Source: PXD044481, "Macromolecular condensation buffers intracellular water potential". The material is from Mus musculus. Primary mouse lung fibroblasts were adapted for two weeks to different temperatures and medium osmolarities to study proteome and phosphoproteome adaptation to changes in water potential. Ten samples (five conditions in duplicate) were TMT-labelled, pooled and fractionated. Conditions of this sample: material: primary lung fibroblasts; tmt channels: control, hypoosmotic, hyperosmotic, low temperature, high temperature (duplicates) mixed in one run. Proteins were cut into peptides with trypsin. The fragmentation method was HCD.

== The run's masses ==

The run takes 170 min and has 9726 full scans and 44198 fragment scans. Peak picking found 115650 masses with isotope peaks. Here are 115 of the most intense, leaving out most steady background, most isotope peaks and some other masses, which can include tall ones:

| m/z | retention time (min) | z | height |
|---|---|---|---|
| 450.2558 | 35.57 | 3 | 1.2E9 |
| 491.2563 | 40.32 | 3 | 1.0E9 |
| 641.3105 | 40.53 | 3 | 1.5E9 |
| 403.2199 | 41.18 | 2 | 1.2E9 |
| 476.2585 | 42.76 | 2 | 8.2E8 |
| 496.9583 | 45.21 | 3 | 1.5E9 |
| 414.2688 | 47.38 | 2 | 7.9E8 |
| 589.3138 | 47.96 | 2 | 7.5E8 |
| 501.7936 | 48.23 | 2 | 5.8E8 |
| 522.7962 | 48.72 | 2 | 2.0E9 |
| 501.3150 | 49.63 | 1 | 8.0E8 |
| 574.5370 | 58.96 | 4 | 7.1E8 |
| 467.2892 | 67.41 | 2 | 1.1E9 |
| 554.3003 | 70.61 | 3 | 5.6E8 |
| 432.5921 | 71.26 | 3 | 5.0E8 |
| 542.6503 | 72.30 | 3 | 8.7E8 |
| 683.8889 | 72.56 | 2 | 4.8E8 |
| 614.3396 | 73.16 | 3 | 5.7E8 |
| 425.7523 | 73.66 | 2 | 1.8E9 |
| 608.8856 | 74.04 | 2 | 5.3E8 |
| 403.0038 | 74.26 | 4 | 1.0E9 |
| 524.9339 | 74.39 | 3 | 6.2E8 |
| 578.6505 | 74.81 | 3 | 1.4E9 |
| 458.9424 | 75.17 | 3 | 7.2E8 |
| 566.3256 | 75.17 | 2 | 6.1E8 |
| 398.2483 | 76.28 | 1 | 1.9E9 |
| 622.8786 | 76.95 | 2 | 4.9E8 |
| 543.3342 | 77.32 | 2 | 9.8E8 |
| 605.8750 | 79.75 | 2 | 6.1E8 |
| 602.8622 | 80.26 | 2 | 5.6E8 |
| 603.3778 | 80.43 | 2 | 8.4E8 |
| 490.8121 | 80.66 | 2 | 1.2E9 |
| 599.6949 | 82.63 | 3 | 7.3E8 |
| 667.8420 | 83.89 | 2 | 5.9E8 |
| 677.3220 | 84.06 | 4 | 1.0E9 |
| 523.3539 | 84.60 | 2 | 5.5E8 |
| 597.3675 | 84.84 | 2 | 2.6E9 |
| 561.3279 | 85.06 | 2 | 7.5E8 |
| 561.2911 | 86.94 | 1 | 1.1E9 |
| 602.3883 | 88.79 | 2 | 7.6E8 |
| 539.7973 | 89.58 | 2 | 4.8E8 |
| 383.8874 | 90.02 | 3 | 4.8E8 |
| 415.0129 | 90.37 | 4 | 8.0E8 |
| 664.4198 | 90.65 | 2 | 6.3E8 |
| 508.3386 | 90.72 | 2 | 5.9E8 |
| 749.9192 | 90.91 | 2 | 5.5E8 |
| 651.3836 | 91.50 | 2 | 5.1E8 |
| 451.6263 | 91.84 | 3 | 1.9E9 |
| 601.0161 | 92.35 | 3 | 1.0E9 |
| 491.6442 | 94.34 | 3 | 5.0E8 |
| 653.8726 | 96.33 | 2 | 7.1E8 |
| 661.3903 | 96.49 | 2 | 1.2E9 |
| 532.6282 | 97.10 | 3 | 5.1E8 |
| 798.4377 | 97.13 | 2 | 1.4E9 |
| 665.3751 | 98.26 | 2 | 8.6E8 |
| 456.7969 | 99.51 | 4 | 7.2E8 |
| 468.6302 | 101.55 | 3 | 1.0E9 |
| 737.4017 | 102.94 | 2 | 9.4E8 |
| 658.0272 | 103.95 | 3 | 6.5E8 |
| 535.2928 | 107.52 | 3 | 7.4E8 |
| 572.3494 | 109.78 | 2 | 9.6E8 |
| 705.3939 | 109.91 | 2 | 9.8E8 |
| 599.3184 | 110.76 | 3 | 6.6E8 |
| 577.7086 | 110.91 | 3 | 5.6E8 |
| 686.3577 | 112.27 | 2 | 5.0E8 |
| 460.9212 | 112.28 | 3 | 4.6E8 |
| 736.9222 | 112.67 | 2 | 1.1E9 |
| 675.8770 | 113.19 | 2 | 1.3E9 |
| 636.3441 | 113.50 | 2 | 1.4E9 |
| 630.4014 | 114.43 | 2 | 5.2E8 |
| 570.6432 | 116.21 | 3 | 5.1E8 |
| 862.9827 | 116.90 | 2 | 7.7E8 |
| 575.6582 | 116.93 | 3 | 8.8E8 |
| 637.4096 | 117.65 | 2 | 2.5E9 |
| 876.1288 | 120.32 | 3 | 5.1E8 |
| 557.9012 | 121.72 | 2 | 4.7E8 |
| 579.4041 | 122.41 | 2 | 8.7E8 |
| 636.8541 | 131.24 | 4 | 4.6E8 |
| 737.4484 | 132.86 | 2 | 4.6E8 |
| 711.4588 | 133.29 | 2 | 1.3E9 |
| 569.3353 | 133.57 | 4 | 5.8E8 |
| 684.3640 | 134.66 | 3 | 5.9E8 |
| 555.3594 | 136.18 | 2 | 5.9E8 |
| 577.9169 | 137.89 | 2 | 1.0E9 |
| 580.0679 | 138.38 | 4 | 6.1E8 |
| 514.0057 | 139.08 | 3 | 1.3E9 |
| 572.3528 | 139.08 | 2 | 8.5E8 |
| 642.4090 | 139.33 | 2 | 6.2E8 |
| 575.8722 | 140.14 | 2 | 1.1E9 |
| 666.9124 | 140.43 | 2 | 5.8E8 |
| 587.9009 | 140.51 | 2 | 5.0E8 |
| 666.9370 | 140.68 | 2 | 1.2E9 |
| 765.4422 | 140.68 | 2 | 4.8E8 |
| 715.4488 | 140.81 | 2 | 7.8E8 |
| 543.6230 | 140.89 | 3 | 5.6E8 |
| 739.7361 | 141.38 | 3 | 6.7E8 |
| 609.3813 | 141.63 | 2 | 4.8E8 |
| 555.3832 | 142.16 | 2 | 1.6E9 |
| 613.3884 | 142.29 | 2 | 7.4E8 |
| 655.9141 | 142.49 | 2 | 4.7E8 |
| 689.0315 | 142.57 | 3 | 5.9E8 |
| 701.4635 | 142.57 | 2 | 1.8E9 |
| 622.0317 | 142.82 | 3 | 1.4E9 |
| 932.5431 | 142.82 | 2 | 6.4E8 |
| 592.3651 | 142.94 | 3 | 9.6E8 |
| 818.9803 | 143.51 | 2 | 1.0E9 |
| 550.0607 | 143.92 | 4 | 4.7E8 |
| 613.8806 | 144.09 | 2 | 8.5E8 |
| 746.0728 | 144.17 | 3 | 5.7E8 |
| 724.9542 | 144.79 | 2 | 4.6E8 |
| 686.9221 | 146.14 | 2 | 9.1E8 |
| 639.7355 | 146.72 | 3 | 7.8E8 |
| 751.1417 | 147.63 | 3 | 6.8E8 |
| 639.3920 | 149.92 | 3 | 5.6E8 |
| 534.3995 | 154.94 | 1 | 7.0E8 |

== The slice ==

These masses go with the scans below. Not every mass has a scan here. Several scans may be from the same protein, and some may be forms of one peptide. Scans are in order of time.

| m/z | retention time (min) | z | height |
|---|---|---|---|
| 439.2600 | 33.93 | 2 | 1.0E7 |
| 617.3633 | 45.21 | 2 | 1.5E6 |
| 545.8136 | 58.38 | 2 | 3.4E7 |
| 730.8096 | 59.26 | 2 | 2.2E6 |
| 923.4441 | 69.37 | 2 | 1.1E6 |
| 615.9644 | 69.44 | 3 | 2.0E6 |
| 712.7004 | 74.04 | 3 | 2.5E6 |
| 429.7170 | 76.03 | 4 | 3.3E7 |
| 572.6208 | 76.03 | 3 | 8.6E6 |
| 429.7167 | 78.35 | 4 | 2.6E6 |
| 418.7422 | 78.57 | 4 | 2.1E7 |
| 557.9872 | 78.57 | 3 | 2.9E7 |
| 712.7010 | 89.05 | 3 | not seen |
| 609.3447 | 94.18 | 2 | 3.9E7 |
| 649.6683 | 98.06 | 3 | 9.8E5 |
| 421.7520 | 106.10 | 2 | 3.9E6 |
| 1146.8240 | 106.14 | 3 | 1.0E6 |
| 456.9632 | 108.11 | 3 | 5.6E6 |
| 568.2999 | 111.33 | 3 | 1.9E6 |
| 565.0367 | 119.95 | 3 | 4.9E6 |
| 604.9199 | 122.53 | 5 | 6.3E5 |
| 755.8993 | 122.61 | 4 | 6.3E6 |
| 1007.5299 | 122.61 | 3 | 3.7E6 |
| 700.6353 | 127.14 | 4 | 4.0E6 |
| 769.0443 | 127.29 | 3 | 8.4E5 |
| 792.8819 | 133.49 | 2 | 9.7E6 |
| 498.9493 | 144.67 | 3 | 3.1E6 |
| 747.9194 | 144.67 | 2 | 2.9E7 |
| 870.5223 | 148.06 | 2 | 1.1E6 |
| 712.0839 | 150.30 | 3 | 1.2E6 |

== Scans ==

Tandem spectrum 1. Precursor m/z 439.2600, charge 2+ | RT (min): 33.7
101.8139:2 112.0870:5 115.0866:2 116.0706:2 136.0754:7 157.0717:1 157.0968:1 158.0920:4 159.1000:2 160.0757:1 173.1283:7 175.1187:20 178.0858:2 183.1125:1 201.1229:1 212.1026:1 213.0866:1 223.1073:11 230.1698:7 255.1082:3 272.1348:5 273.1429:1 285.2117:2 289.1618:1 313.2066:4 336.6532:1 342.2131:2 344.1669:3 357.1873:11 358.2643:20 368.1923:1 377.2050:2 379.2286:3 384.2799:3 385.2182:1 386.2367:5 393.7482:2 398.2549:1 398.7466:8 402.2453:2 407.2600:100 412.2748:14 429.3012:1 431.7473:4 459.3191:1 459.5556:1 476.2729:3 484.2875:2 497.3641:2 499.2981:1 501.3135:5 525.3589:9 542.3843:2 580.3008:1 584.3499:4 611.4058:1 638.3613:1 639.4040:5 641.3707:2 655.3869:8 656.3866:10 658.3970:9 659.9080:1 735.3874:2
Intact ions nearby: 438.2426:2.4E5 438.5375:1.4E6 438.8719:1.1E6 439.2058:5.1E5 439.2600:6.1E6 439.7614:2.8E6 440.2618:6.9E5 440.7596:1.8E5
Labelled peaks: nothing assigned
ID: unassigned

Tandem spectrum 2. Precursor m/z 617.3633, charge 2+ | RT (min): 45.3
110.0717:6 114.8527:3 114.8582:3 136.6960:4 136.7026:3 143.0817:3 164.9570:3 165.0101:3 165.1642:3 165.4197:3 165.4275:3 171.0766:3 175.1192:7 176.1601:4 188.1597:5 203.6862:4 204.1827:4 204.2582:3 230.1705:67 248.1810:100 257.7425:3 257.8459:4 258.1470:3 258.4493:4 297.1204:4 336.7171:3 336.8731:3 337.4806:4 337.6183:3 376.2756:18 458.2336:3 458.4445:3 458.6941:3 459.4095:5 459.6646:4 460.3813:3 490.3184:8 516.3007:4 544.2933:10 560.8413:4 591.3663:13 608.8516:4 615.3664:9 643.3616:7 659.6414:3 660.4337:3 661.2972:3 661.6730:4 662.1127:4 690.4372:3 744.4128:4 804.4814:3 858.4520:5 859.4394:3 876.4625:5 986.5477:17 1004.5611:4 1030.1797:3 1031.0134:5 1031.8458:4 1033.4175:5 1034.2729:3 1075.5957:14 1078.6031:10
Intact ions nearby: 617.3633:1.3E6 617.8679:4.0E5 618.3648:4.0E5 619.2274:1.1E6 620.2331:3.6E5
Labelled peaks: nothing assigned
ID: no confident match

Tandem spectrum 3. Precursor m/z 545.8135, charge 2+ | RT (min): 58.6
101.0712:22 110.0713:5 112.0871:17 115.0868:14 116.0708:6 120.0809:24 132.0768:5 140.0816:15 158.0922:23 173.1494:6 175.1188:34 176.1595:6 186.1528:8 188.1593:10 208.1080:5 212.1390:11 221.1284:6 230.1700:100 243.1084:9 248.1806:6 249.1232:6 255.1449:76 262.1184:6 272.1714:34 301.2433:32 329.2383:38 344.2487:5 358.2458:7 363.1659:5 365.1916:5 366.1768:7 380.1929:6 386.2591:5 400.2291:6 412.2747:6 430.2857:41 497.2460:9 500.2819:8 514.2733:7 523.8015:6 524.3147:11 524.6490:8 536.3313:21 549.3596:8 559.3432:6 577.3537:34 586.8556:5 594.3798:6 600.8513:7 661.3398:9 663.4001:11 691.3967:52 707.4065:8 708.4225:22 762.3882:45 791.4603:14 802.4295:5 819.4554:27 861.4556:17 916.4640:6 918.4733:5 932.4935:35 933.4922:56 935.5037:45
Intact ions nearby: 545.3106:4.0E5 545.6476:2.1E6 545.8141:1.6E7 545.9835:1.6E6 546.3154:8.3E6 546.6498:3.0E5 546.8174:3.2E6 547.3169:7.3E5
Labelled peaks:
101.07	immonium Q
112.09	immonium R-NH3
120.08	immonium F
158.09	y1-NH3
175.12	y1
230.17	tag ion
243.11	int NQ
249.12	y4-NH3^2
255.14	y2-NH3
262.12	int FN
272.17	y2
301.24	a1
329.24	b1
363.17	int TFN
400.23	y3
412.27	b2-H2O
430.29	b2
497.25	y4-NH3
514.27	y4
549.36	a3
559.34	b3-H2O
577.35	b3
661.34	y5
663.40	a4
691.40	b4
762.39	y6
791.46	a5
802.43	b5-NH3
819.46	b5
ID: (tmt)-VTFNQPR (confidence 99%)
Source protein: Latent-transforming growth factor beta-binding protein 4 (Ltbp4, Q8K4G1)

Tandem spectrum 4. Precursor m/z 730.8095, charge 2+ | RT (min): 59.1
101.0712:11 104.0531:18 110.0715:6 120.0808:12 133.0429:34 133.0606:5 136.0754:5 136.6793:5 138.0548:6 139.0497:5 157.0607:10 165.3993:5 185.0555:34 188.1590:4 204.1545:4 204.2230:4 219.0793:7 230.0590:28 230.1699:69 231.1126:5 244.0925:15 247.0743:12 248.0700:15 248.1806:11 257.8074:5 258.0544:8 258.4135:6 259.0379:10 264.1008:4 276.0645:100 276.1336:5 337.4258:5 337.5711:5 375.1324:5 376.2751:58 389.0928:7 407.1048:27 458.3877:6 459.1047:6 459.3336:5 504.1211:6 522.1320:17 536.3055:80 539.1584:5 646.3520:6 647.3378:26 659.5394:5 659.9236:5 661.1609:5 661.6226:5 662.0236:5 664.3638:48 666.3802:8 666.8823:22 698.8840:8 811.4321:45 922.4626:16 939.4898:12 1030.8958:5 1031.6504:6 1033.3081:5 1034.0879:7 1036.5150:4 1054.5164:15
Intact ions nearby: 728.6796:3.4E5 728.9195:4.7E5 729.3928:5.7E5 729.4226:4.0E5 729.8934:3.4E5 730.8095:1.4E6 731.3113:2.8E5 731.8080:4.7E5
Labelled peaks:
101.07	immonium Q
104.05	immonium M
120.08	immonium F
133.04	a1
219.08	int DM-CO
230.17	tag ion
244.09	int DQ
247.07	int DM
248.07	a2
258.05	b2-H2O
276.06	b2
276.13	int QF
375.13	int MDQ
376.28	y1
389.09	b3-H2O
407.10	b3
504.12	b4-H2O
522.13	b4
536.31	y2
646.35	y3-H2O
647.34	y3-NH3
664.36	y3
811.43	y4
922.46	y5-NH3
939.49	y5
1036.52	y6-H2O
1054.52	y6
ID: C(cam)DMDQFQC(cam)K(tmt) (confidence 99%)
Source protein: Prolow-density lipoprotein receptor-related protein 1 (Lrp1, Q91ZX7)

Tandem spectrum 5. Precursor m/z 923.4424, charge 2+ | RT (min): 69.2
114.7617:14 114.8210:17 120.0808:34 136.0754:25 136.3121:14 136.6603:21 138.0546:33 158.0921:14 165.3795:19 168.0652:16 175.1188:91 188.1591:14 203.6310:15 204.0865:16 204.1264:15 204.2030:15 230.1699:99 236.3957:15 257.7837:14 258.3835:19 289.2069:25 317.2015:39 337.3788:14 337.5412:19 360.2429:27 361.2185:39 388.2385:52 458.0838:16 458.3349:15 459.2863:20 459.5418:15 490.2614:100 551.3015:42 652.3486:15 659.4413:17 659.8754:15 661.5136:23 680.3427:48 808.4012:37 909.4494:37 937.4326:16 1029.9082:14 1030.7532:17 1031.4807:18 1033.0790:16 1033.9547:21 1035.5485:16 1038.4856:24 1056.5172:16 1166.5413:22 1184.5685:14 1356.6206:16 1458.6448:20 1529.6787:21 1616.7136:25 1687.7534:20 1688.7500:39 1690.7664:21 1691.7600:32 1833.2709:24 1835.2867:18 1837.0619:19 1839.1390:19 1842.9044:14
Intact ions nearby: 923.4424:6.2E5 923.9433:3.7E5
Labelled peaks:
120.08	immonium F
136.08	immonium Y
158.09	y1-NH3
175.12	y1
230.17	tag ion
289.21	a1
317.20	b1
360.24	a2
361.22	y3
388.24	b2
490.26	y4
551.30	b3
652.35	a4
680.34	b4
808.40	b5
909.45	b6
937.43	y8
1038.49	y9
1056.52	b7
1166.54	y10
1184.57	b8
1356.62	b10
1458.64	y12
1529.68	y13
ID: (tmt)-SAYEQTFQGDESVR (confidence 99%)
Source protein: Prolow-density lipoprotein receptor-related protein 1 (Lrp1, Q91ZX7)

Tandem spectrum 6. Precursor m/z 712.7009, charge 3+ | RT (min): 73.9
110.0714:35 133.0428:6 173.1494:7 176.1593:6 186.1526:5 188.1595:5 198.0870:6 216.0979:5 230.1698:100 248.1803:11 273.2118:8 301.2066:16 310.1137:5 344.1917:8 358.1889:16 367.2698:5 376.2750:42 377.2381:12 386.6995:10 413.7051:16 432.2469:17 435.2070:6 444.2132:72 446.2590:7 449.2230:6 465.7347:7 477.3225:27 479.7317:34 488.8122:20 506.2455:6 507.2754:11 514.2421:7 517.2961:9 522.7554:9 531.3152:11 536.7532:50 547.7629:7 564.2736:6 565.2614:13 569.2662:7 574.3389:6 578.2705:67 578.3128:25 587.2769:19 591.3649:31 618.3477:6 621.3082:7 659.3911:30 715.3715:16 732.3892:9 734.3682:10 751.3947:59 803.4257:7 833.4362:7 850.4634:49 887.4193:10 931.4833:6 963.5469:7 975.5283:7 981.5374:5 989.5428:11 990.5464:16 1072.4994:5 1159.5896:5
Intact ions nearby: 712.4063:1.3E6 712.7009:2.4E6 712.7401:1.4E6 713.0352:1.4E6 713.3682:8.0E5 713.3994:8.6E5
Labelled peaks: nothing assigned
ID: no peptide assigned

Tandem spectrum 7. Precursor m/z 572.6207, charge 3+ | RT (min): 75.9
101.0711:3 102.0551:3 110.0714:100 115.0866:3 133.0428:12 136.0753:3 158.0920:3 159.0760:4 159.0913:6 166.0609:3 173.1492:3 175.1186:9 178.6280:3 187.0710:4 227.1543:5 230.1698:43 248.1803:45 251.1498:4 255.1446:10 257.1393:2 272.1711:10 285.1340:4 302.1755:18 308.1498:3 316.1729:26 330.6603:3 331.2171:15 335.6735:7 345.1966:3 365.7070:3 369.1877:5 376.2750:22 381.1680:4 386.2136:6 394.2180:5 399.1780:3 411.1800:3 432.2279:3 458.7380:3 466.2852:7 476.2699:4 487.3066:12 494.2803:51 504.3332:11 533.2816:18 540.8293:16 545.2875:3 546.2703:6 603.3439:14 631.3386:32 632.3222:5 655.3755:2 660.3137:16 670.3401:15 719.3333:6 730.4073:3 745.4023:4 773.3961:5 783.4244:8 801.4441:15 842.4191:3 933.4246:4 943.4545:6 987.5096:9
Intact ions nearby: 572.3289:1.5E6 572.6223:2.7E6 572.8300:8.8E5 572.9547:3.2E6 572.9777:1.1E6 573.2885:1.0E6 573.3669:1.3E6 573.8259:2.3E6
Labelled peaks:
110.07	immonium H
133.04	immonium C(cam)
158.09	y1-NH3
175.12	y1
230.17	tag ion
255.14	y2-NH3
272.17	y2
335.67	y5^2
345.20	b1
369.19	y3-NH3
386.21	y3
399.18	int HFN
411.18	int C(cam)LH
432.23	b2
533.28	y4
546.27	b3
632.32	a4
660.31	b4
670.34	y5
745.40	a5
773.40	b5
783.42	y6
933.42	b6
943.45	y7
ID: (tmt)-DSNNLC(cam)LHFNPR (confidence 99%)
Source protein: Galectin-1 (Lgals1, P16045)

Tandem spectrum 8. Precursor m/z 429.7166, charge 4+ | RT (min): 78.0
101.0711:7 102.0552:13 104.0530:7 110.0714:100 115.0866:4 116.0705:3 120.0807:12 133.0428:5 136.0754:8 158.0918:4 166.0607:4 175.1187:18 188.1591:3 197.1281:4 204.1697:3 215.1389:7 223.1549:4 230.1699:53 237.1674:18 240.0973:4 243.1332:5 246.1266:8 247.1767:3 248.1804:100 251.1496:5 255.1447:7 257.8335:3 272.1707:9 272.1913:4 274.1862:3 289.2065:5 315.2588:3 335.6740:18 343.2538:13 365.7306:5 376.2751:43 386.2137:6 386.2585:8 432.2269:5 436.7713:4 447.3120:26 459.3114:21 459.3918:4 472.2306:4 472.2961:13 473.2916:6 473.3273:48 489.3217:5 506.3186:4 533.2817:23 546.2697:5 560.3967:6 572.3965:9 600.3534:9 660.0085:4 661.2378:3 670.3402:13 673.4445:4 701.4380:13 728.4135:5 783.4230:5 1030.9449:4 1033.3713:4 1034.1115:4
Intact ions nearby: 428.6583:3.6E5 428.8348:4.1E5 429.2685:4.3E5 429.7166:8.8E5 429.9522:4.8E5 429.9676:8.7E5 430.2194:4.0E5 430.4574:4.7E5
Same neutral mass as scan 7, at another charge, but 2 min later. Recurring here: that scan's b3, y1, y2, y3, y4, y5, y5^2 and y6.
Labelled peaks:
110.07	immonium H
120.08	immonium F
133.04	immonium C(cam)
158.09	y1-NH3
175.12	y1
230.17	tag ion
255.14	y2-NH3
272.17	y2
335.67	y5^2
386.21	y3
432.23	b2
472.23	y7^2
533.28	y4
546.27	b3
670.34	y5
783.42	y6
ID: (tmt)-DSNNLC(cam)LHFNPR (confidence 99%)
Source protein: Galectin-1 (Lgals1, P16045)

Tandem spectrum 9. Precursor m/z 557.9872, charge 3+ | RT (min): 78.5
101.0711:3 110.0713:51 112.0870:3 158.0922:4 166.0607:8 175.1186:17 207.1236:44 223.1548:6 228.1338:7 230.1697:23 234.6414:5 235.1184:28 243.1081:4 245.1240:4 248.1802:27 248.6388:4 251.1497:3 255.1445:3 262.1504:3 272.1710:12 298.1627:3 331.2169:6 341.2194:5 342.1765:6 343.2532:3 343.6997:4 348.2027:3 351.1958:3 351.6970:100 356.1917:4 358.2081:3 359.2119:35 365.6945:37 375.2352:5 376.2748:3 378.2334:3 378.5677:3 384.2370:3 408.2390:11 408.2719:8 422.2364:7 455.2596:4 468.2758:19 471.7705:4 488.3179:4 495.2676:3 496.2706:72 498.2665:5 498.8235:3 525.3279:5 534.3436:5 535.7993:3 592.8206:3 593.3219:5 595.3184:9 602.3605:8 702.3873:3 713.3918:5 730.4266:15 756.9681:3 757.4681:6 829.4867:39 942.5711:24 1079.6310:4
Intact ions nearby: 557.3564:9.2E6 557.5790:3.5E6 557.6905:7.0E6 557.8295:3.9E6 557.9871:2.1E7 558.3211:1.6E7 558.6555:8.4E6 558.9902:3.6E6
Labelled peaks:
101.07	immonium Q
110.07	immonium H
112.09	immonium R-NH3
158.09	y1-NH3
175.12	y1
207.12	int HP-CO
223.15	int HI-CO
228.13	int VQ
230.17	tag ion
235.12	int HP
243.11	int QN
245.12	y2-NH3
248.64	b2^2
251.15	int HI
262.15	y2
331.22	a1
341.22	int IVQ
342.18	int VQN
348.20	int PHI
356.19	int QNL
358.21	y3-NH3
359.21	b1
365.69	b4^2
375.24	y3
422.24	b5^2
455.26	int IVQN
468.28	a2
471.77	b6^2
488.32	y4
496.27	b2
535.80	b7^2
592.82	b8^2
593.32	b3
602.36	y5
713.39	y6-NH3
829.49	y7
942.57	y8
1079.63	y9
ID: (tmt)-EHPHIVQNLLSR (confidence 99%)
Source protein: Arylsulfatase B (Arsb, P50429)

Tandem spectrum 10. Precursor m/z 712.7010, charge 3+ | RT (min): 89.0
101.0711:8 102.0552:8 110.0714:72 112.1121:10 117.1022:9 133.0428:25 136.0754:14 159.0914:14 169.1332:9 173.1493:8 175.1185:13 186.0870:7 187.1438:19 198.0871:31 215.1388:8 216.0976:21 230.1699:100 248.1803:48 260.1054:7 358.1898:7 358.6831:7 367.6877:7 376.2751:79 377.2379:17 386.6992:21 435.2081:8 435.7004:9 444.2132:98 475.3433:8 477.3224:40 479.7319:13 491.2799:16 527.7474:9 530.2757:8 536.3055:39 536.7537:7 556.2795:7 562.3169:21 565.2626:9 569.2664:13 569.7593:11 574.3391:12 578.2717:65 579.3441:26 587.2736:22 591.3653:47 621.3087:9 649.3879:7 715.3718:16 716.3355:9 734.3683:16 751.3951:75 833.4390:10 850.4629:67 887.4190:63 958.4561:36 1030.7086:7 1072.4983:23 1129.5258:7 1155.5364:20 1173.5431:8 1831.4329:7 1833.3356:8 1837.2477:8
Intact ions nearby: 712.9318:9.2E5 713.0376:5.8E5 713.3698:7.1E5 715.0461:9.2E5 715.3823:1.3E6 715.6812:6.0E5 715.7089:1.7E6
Labelled peaks:
110.07	immonium H
133.04	immonium C(cam)
186.09	int NA
187.14	int TI-CO
198.09	int NT-H2O
215.14	int TI
216.10	int NT
230.17	tag ion
260.11	int VC(cam)
358.19	b4^2
367.69	y4-NH3^2
376.28	y1
377.24	b1
386.70	b5^2
435.21	b6-H2O^2
435.70	b6-NH3^2
444.21	b6^2
477.32	y2
479.73	b7^2
491.28	b2
527.75	b8-H2O^2
536.75	b8^2
562.32	b3
574.34	y3-NH3
578.27	b9-H2O^2
587.27	b9^2
591.37	y3
715.37	b4
734.37	y4-NH3
751.40	y4
833.44	y5-NH3
850.46	y5
887.42	b6
958.46	b7
1072.50	b8
1155.54	b9-H2O
1173.54	b9
ID: (tmt)-FNAH(ox)GDANTIVC(cam)NTK(tmt) (confidence 90%)
Source protein: Galectin-1 (Lgals1, P16045)

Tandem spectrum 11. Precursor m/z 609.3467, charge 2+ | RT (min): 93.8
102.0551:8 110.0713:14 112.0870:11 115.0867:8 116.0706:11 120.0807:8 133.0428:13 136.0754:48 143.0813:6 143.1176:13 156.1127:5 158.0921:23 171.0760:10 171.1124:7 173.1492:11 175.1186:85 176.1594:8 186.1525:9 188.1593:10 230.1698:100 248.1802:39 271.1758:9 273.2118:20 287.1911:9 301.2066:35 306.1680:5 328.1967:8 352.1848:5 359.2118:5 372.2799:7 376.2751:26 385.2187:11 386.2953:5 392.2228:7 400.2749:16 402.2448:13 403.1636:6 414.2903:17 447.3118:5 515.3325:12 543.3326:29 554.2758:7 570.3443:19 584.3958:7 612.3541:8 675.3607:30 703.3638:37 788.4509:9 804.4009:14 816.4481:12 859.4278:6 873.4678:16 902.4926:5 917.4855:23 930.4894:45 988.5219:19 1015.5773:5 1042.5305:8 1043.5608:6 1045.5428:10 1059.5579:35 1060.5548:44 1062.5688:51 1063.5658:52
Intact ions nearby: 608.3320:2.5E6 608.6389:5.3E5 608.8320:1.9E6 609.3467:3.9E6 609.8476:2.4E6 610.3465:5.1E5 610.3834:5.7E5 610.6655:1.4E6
Labelled peaks:
102.06	immonium E
112.09	immonium R-NH3
158.09	y1-NH3
175.12	y1
230.17	tag ion
271.18	y2-NH3
287.19	b1
328.20	y3-NH3
385.22	y4-NH3
402.24	y4
788.45	a5
816.45	b5
873.47	b6
902.49	a7
930.49	b7
1015.58	a8
1043.56	b8
ID: (tmt)-GTLWEGGIR (confidence 95%)
Source protein: Arylsulfatase B (Arsb, P50429)

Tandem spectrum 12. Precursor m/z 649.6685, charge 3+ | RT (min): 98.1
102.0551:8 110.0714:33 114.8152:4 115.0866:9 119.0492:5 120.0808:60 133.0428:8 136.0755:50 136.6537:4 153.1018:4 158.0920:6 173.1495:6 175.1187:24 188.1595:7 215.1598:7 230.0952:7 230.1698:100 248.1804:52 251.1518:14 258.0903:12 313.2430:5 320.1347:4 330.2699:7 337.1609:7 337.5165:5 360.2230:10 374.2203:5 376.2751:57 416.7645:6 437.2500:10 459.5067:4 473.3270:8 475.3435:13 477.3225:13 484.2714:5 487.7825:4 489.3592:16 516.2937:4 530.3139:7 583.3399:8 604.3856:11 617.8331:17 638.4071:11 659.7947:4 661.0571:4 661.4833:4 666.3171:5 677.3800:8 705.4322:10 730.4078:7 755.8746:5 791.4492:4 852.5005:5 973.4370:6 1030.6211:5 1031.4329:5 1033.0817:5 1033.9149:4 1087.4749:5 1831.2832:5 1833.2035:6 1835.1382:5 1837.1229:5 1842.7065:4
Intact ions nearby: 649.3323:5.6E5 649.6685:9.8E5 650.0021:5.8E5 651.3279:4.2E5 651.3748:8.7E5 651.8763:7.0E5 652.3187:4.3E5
Labelled peaks:
120.08	immonium F
136.08	immonium Y
158.09	y1-NH3
175.12	y1
230.17	tag ion
251.15	b2^2
374.22	b4^2
437.25	y3
484.27	b2-NH3
487.78	b6^2
516.29	b7^2
583.34	b3-NH3
666.32	y5
730.41	b4-NH3
755.87	b11^2
973.44	y8
1087.47	y9
ID: (tmt)-RDVFLNGSYNDYVR (confidence 99%)
Source protein: YTH domain-containing protein 1 (Ythdc1, E9Q5K9)

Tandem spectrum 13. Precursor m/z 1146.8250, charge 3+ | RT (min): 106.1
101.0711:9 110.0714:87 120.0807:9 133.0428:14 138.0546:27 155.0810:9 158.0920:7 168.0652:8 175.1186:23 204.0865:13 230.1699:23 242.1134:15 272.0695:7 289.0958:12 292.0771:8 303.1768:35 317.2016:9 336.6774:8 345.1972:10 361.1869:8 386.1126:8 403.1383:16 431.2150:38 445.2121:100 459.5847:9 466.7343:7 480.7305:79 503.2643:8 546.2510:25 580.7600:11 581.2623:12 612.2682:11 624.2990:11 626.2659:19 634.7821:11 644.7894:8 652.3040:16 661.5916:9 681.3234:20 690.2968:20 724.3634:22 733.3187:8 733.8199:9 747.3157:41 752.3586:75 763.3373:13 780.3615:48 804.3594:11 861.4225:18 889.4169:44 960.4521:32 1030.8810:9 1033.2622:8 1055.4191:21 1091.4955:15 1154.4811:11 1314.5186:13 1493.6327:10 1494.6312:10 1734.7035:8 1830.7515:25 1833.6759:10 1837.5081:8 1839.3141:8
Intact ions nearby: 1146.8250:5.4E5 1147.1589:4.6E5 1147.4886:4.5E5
Labelled peaks:
101.07	immonium Q
110.07	immonium H
120.08	immonium F
133.04	immonium C(cam)
155.08	int PG
158.09	y1-NH3
175.12	y1
230.17	tag ion
242.11	int PGS
289.10	int C(cam)Q
292.08	int MC(cam)
303.18	y3
317.20	b1
403.14	int C(cam)QN
445.21	b6^2
480.73	b7^2
546.25	b8^2
624.30	b3
626.27	b9^2
652.30	y6
681.32	b4
690.30	b10^2
724.36	a5
747.32	b11^2
752.36	b5
763.34	y7-NH3
780.36	y7
861.42	a6
889.42	b6
960.45	b7
1055.42	y9
1091.50	b8
1154.48	y10
1314.52	y11
1493.63	b11
1494.63	b11 isotope
1830.75	y16
ID: (tmt)-SFC(cam)GAHAMC(cam)QNLPGSFQC(cam)VC(cam)DQGYEGAR isolated at M+2 (confidence 99%)
Source protein: Latent-transforming growth factor beta-binding protein 4 (Ltbp4, Q8K4G1)

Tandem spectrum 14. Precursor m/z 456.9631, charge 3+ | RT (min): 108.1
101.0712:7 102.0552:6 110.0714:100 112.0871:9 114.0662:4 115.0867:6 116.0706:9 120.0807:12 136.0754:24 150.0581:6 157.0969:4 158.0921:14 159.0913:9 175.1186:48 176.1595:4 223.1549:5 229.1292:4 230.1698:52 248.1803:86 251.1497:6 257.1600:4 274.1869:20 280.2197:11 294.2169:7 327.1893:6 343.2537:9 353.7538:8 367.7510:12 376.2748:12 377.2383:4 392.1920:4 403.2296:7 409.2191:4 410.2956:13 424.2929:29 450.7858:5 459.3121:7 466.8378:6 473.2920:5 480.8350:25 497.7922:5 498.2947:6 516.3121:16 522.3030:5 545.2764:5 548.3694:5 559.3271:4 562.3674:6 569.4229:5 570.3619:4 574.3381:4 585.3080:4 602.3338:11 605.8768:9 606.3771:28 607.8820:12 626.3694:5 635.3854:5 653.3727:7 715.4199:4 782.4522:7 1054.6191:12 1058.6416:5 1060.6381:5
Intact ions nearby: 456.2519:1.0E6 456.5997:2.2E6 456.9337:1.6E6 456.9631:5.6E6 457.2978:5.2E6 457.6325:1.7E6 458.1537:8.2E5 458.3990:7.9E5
Labelled peaks:
112.09	immonium R-NH3
120.08	immonium F
136.08	immonium Y
158.09	y1-NH3
175.12	y1
229.13	y2-NH3
230.17	tag ion
294.22	b1^2
367.75	b2^2
392.19	y3-NH3
409.22	y3
424.29	b3^2
480.84	b4^2
522.30	y4
562.37	b5^2
635.39	y5
782.45	y6
ID: (tmt)-K(tmt)FLLYAR (confidence 99%)
Source protein: Prolow-density lipoprotein receptor-related protein 1 (Lrp1, Q91ZX7) (or a close relative)

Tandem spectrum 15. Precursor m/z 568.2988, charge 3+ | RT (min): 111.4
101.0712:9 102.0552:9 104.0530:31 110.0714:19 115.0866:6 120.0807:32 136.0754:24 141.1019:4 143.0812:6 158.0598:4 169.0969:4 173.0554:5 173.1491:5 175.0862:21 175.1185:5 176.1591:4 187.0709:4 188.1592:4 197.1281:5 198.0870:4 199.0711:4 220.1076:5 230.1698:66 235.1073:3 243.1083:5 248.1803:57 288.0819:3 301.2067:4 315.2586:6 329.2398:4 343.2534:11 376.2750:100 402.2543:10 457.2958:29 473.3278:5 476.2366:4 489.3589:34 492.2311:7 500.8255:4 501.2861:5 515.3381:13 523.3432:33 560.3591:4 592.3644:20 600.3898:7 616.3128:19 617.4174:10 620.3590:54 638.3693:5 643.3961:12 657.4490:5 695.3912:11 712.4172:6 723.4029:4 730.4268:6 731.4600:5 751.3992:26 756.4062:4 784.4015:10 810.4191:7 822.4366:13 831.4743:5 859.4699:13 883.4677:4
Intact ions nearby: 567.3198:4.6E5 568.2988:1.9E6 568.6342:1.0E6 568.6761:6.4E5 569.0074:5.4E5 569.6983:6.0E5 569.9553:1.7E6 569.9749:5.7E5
Labelled peaks:
104.05	immonium M
115.09	int AA-CO
120.08	immonium F
136.08	immonium Y
143.08	int AA
173.06	int DG
187.07	int AD
230.17	tag ion
288.08	int DGD
315.26	a1
343.25	b1
376.28	y1
457.30	b2
523.34	y2
592.36	a3
620.36	b3
638.37	y3
695.39	y4
723.40	a4
751.40	b4
810.42	y5
822.44	b5
ID: (tmt)-INYMAADGDFK(tmt) (confidence 99%)
Source protein: Galectin-1 (Lgals1, P16045)

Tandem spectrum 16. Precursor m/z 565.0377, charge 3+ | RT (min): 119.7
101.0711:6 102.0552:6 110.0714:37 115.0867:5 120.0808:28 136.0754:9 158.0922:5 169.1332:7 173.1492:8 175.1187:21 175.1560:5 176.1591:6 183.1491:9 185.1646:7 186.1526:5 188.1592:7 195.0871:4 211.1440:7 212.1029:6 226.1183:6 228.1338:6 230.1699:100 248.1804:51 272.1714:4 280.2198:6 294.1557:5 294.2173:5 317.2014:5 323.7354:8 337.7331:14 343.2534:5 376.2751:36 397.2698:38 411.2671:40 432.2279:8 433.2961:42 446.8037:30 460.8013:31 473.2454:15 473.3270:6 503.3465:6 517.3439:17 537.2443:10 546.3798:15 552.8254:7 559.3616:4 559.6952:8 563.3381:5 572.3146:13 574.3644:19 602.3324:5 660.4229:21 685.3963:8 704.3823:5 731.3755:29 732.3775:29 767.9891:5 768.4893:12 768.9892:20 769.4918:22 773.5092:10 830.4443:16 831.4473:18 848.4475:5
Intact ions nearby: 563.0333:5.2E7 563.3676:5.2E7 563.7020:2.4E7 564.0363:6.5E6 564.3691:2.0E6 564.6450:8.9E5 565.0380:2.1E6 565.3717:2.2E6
Labelled peaks:
120.08	immonium F
230.17	tag ion
294.22	b1^2
337.73	b2^2
376.28	y1
411.27	b3^2
433.30	y2
460.80	b4^2
517.34	b5^2
546.38	y3
559.36	precursor-NH3^3
559.70	precursor-NH3^3 isotope
574.36	b6^2
660.42	y4
773.51	y5
ID: (tmt)-K(tmt)SFVLNLGK(tmt) (confidence 99%)
Source protein: Galectin-1 (Lgals1, P16045)

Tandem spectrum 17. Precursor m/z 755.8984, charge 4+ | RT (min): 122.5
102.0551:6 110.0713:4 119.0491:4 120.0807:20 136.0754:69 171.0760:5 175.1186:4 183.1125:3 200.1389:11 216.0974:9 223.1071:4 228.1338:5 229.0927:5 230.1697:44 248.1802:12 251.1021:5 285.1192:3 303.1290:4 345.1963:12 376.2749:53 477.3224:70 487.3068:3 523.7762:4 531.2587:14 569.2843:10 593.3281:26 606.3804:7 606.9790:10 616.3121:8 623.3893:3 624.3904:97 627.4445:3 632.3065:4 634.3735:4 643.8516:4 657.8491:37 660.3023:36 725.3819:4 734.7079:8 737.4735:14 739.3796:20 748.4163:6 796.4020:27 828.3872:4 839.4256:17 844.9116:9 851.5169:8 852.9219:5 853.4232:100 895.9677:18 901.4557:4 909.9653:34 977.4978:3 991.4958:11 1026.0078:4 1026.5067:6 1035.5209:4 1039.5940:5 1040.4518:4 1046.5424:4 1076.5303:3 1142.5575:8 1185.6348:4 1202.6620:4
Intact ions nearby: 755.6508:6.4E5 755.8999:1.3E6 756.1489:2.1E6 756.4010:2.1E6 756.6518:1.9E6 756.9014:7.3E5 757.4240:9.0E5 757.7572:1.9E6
Labelled peaks:
102.06	immonium E
120.08	immonium F
136.08	immonium Y
200.14	int NI-CO
216.10	int TN
223.11	int YS-CO
228.13	int NI
229.09	int NN
230.17	tag ion
251.10	int YS
285.12	int STN-H2O
303.13	int STN
345.20	b1
376.27	y1
477.32	y2
487.31	int K(tmt)E
531.26	b3
593.33	b7^2
606.38	y3-H2O
624.39	y3
632.31	a4
657.85	b8^2
660.30	b4
737.47	y4
739.38	b9^2
796.40	b10^2
828.39	b6
844.91	b11-NH3^2
851.52	y5
853.42	b11^2
901.46	b12-NH3^2
909.97	b12^2
991.50	b13^2
1026.01	b14-H2O^2
1026.51	b14-NH3^2
1039.59	y7
1076.53	b15-H2O^2
1142.56	b16^2
1202.66	y8
ID: (tmt)-DGEEPAK(tmt)EYNNIYSTNIFTK(tmt) (confidence 99%)
Source protein: Arylsulfatase B (Arsb, P50429)

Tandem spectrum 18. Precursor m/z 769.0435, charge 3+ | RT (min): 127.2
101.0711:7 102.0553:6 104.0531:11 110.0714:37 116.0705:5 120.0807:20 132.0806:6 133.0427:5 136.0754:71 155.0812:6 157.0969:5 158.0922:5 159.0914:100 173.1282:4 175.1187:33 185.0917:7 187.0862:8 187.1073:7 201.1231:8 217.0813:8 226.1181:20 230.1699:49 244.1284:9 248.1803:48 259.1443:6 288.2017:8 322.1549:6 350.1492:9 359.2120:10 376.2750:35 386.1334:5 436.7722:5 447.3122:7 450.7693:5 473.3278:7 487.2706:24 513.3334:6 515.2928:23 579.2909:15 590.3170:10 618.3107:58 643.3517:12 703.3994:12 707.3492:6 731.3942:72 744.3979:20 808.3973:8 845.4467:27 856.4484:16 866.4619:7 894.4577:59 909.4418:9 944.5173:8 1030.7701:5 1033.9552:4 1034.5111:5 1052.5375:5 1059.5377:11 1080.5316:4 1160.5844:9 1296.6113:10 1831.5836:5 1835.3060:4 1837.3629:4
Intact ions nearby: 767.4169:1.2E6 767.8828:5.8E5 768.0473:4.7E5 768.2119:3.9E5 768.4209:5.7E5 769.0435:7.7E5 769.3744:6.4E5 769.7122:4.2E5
Labelled peaks:
101.07	immonium Q
102.06	immonium E
104.05	immonium M
136.08	immonium Y
158.09	y1-NH3
159.09	immonium W
173.13	int VT-CO
175.12	y1
201.12	int VT
217.08	int TD
230.17	tag ion
288.20	y2
322.15	int YW-CO
350.15	int YW
359.21	b1
487.27	b2
515.29	y5-CH4SO
579.29	y5
590.32	a3
618.31	b3
643.35	y6-CH4SO
703.40	a4
707.35	y6
731.39	b4
744.40	y7-CH4SO
808.40	y7
845.45	y8-CH4SO
866.46	a5
894.46	b5
909.44	y8
944.52	y9-CH4SO
1052.54	a6
1059.54	y10-CH4SO
1080.53	b6
1160.58	y11-CH4SO
1296.61	b8
ID: (tmt)-EQMIYWTDVTTQGSM(ox)IR isolated at M+1 (confidence 99%)
Source protein: Prolow-density lipoprotein receptor-related protein 1 (Lrp1, Q91ZX7)

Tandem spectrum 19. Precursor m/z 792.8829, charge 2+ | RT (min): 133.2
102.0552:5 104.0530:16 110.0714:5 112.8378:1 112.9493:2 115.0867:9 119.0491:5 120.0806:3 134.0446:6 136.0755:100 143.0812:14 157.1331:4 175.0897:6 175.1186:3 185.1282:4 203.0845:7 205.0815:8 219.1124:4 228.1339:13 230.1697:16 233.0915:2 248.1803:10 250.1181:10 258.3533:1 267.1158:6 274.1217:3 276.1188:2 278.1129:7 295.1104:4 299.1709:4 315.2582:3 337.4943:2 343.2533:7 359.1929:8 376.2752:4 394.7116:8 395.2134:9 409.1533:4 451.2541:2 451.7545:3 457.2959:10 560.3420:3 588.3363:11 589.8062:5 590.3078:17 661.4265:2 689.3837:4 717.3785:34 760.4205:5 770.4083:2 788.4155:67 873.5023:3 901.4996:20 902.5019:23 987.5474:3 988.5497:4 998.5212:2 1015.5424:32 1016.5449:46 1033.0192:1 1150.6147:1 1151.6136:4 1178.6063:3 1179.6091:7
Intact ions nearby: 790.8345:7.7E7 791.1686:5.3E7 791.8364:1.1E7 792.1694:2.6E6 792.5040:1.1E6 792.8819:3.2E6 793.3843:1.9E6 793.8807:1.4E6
Labelled peaks:
102.06	immonium E
104.05	immonium M
115.09	int AA-CO
134.04	y1
136.08	immonium Y
143.08	int AA
157.13	int AI-CO
175.09	int MA-CO
185.13	int AI
203.08	int MA
205.08	y2
228.13	int IN
230.17	tag ion
250.12	int NY-CO
267.12	int YM-CO
274.12	int MAA
276.12	y3
278.11	int NY
295.11	int YM
299.17	int AIN
315.26	a1
343.25	b1
409.15	int NYM
457.30	b2
560.34	a3
588.34	b3
689.38	a4
717.38	b4
760.42	a5
770.41	b5-H2O
788.42	b5
873.50	a6
901.50	b6
902.50	b6 isotope
987.55	a7
998.52	b7-NH3
1015.54	b7
1150.61	a8
1178.61	b8
ID: (tmt)-LNMEAINYMAAD (confidence 99%)
Source protein: Galectin-1 (Lgals1, P16045)

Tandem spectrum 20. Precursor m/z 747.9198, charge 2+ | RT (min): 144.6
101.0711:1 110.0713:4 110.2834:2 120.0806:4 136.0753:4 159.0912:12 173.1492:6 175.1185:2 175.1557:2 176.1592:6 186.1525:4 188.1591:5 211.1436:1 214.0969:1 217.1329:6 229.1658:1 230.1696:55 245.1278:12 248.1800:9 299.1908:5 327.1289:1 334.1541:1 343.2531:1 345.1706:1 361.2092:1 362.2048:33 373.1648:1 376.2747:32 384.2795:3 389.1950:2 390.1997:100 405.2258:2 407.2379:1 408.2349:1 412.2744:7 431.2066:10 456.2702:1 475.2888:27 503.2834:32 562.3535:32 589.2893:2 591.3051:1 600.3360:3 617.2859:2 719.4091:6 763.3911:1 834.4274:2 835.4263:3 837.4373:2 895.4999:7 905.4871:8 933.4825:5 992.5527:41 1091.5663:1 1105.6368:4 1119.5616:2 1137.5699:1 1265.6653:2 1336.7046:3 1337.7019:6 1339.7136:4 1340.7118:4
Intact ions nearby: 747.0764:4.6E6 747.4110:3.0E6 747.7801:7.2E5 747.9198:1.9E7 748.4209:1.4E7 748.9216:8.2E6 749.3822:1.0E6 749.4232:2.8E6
Labelled peaks:
120.08	immonium F
159.09	immonium W
211.14	int IP
217.13	int PF-CO
230.17	tag ion
245.13	int PF
334.15	int FW
345.17	int WW-CO
362.20	a1
373.16	int WW
376.27	y1
390.20	b1
431.21	int PFW
475.29	a2
503.28	b2
562.35	y2
600.34	b3
617.29	int PFWW
895.50	y4
905.49	a5
933.48	b5
992.55	y5
1091.57	a6
1105.64	y6
1119.56	b6
ID: (tmt)-C(cam)IPFWWK(tmt) (confidence 90%)
Source protein: Prolow-density lipoprotein receptor-related protein 1 (Lrp1, Q91ZX7) (or a close relative)

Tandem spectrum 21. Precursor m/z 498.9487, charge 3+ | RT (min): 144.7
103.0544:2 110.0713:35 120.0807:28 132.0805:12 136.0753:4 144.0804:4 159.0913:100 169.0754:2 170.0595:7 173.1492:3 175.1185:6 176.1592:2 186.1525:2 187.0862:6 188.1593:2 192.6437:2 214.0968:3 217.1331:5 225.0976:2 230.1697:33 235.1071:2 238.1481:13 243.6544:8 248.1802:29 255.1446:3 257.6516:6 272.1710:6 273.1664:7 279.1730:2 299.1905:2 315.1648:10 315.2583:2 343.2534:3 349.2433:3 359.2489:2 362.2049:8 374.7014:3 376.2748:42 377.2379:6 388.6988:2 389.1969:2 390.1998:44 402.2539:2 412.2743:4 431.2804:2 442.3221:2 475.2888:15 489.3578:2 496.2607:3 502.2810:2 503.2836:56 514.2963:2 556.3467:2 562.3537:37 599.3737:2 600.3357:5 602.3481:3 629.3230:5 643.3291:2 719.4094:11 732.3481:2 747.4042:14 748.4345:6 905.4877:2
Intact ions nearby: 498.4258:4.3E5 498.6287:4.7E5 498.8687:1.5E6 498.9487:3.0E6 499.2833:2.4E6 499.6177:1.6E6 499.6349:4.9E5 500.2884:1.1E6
Same neutral mass as scan 20, at another charge and at about the same time. Shared peaks include scan 20's b1, b2, b3, y1 and y2.
Labelled peaks:
120.08	immonium F
159.09	immonium W
230.17	tag ion
273.17	y2-NH3^2
359.25	y1-NH3
362.20	a1
376.27	y1
390.20	b1
475.29	a2
503.28	b2
562.35	y2
600.34	b3
719.41	a4
747.40	b4
748.43	y3
ID: (tmt)-C(cam)IPFWWK(tmt) (confidence 99%)
Source protein: Prolow-density lipoprotein receptor-related protein 1 (Lrp1, Q91ZX7) (or a close relative)

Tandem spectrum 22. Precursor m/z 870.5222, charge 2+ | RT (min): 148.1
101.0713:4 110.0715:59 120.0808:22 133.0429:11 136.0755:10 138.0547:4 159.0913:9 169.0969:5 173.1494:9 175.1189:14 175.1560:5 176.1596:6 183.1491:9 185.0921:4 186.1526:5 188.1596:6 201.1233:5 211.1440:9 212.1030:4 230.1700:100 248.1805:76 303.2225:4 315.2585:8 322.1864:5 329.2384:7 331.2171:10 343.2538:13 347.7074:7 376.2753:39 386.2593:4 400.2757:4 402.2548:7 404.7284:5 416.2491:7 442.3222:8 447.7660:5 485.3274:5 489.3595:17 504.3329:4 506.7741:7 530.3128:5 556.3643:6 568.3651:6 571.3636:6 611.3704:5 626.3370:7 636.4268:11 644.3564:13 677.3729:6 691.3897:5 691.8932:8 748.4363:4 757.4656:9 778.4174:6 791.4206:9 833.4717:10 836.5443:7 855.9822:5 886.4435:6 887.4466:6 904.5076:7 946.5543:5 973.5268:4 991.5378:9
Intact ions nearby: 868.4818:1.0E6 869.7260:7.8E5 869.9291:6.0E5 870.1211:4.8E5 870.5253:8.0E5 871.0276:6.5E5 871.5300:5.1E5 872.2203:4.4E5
Labelled peaks:
101.07	immonium Q
120.08	immonium F
230.17	tag ion
303.22	a1
331.22	b1
376.28	y1
402.25	b2
489.36	y2
530.31	b3
636.43	y3
644.36	b4
791.42	b5
836.54	y5
904.51	b6
973.53	b7-H2O
991.54	b7
ID: (tmt)-TAQNFLSIFLK(tmt) (confidence 99%)
Source protein: Nipped-B-like protein (Nipbl, Q6KCD5)

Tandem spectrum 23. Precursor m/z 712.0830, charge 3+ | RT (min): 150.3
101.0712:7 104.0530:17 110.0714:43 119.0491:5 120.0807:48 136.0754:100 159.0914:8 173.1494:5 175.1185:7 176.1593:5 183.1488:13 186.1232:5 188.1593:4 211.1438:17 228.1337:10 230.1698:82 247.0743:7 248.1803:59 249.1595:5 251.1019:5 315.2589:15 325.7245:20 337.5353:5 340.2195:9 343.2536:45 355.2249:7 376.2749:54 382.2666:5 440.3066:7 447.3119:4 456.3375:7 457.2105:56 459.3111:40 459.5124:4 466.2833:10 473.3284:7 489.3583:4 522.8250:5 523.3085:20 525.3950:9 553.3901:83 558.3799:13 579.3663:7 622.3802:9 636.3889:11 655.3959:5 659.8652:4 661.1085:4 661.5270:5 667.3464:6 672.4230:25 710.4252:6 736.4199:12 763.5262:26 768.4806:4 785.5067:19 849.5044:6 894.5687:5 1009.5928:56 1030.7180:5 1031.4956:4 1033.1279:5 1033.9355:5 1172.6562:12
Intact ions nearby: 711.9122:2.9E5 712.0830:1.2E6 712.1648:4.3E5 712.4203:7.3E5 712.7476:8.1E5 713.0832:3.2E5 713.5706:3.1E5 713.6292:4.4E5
Labelled peaks:
104.05	immonium M
136.08	immonium Y
183.15	int PI-CO
211.14	int PI
228.13	int LN
230.17	tag ion
247.07	int MD
315.26	a1
343.25	b1
376.27	y1
440.31	b2
457.21	int PLMD
459.31	y2-CH4SO
523.31	y2
525.40	a3
553.39	b3
558.38	y3-CH4SO
622.38	y3
667.35	int PIPLMD
672.42	y4-CH4SO
736.42	y4
763.53	b5
785.51	y5-CH4SO
849.50	y5
894.57	b6
1009.59	b7
1172.66	b8
ID: (tmt)-IPIPLMDYILNVM(ox)K(tmt) (confidence 99%)
Source protein: E3 ubiquitin-protein ligase HUWE1 (Huwe1, Q7TMY8)

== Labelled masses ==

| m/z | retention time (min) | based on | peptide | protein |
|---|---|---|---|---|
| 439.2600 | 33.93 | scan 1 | unknown | - |
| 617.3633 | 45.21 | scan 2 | unknown | - |
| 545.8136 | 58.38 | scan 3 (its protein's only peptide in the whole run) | (tmt)-VTFNQPR | Ltbp4 (rests on one peptide) |
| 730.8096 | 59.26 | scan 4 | C(cam)DMDQFQC(cam)K(tmt) | Lrp1 |
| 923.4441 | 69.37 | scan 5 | (tmt)-SAYEQTFQGDESVR | Lrp1 |
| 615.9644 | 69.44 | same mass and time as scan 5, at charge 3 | (tmt)-SAYEQTFQGDESVR | Lrp1 |
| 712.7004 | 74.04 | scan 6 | unknown | - |
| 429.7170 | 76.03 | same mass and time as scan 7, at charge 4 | (tmt)-DSNNLC(cam)LHFNPR | Lgals1 |
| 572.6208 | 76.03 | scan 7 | (tmt)-DSNNLC(cam)LHFNPR | Lgals1 |
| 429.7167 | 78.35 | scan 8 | (tmt)-DSNNLC(cam)LHFNPR | Lgals1 |
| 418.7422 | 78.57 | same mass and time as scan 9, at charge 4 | (tmt)-EHPHIVQNLLSR | Arsb |
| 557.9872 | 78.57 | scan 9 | (tmt)-EHPHIVQNLLSR | Arsb |
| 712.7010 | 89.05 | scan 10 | (tmt)-FNAH(ox)GDANTIVC(cam)NTK(tmt) | Lgals1 |
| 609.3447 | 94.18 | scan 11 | (tmt)-GTLWEGGIR | Arsb |
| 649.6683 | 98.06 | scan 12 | (tmt)-RDVFLNGSYNDYVR | Ythdc1 |
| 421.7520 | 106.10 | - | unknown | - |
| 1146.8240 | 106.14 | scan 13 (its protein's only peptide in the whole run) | (tmt)-SFC(cam)GAHAMC(cam)QNLPGSFQC(cam)VC(cam)DQGYEGAR isolated at M+2 | Ltbp4 (rests on one peptide) |
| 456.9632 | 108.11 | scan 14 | (tmt)-K(tmt)FLLYAR | Lrp1 (or a close relative) |
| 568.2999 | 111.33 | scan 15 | (tmt)-INYMAADGDFK(tmt) | Lgals1 |
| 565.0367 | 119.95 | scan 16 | (tmt)-K(tmt)SFVLNLGK(tmt) | Lgals1 |
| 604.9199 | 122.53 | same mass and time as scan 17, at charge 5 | (tmt)-DGEEPAK(tmt)EYNNIYSTNIFTK(tmt) | Arsb |
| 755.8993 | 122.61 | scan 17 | (tmt)-DGEEPAK(tmt)EYNNIYSTNIFTK(tmt) | Arsb |
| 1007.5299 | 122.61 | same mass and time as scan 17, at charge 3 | (tmt)-DGEEPAK(tmt)EYNNIYSTNIFTK(tmt) | Arsb |
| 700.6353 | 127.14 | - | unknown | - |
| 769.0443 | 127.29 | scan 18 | (tmt)-EQMIYWTDVTTQGSM(ox)IR isolated at M+1 | Lrp1 |
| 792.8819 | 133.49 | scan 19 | (tmt)-LNMEAINYMAAD | Lgals1 |
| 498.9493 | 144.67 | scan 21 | (tmt)-C(cam)IPFWWK(tmt) | Lrp1 (or a close relative) |
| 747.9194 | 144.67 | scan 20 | (tmt)-C(cam)IPFWWK(tmt) | Lrp1 (or a close relative) |
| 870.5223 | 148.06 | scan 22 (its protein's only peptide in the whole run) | (tmt)-TAQNFLSIFLK(tmt) | Nipbl (rests on one peptide) |
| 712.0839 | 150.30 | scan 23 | (tmt)-IPIPLMDYILNVM(ox)K(tmt) | Huwe1 |

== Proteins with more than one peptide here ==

- Scans 3 and 13: 2 peptides of Latent-transforming growth factor beta-binding protein 4 (Ltbp4, Q8K4G1). These scans cover residues 485-491 and 1099-1126 of its 1666 residues.
- Scans 4, 5, 14, 18, 20 and 21: 5 peptides of Prolow-density lipoprotein receptor-related protein 1 (Lrp1, Q91ZX7). These scans cover residues 1584-1590, 3069-3085, 3347-3353, 3614-3622 and 3889-3902 of its 4545 residues. 2 of the peptides could also come from a close relative.
- Scans 7, 8, 10, 15, 16 and 19: 5 peptides of Galectin-1 (Lgals1, P16045). These scans cover residues 29-64 and 113-128 of its 135 residues.
- Scans 9, 11 and 17: 3 peptides of Arylsulfatase B (Arsb, P50429). These scans cover residues 199-218, 320-328 and 491-502 of its 534 residues.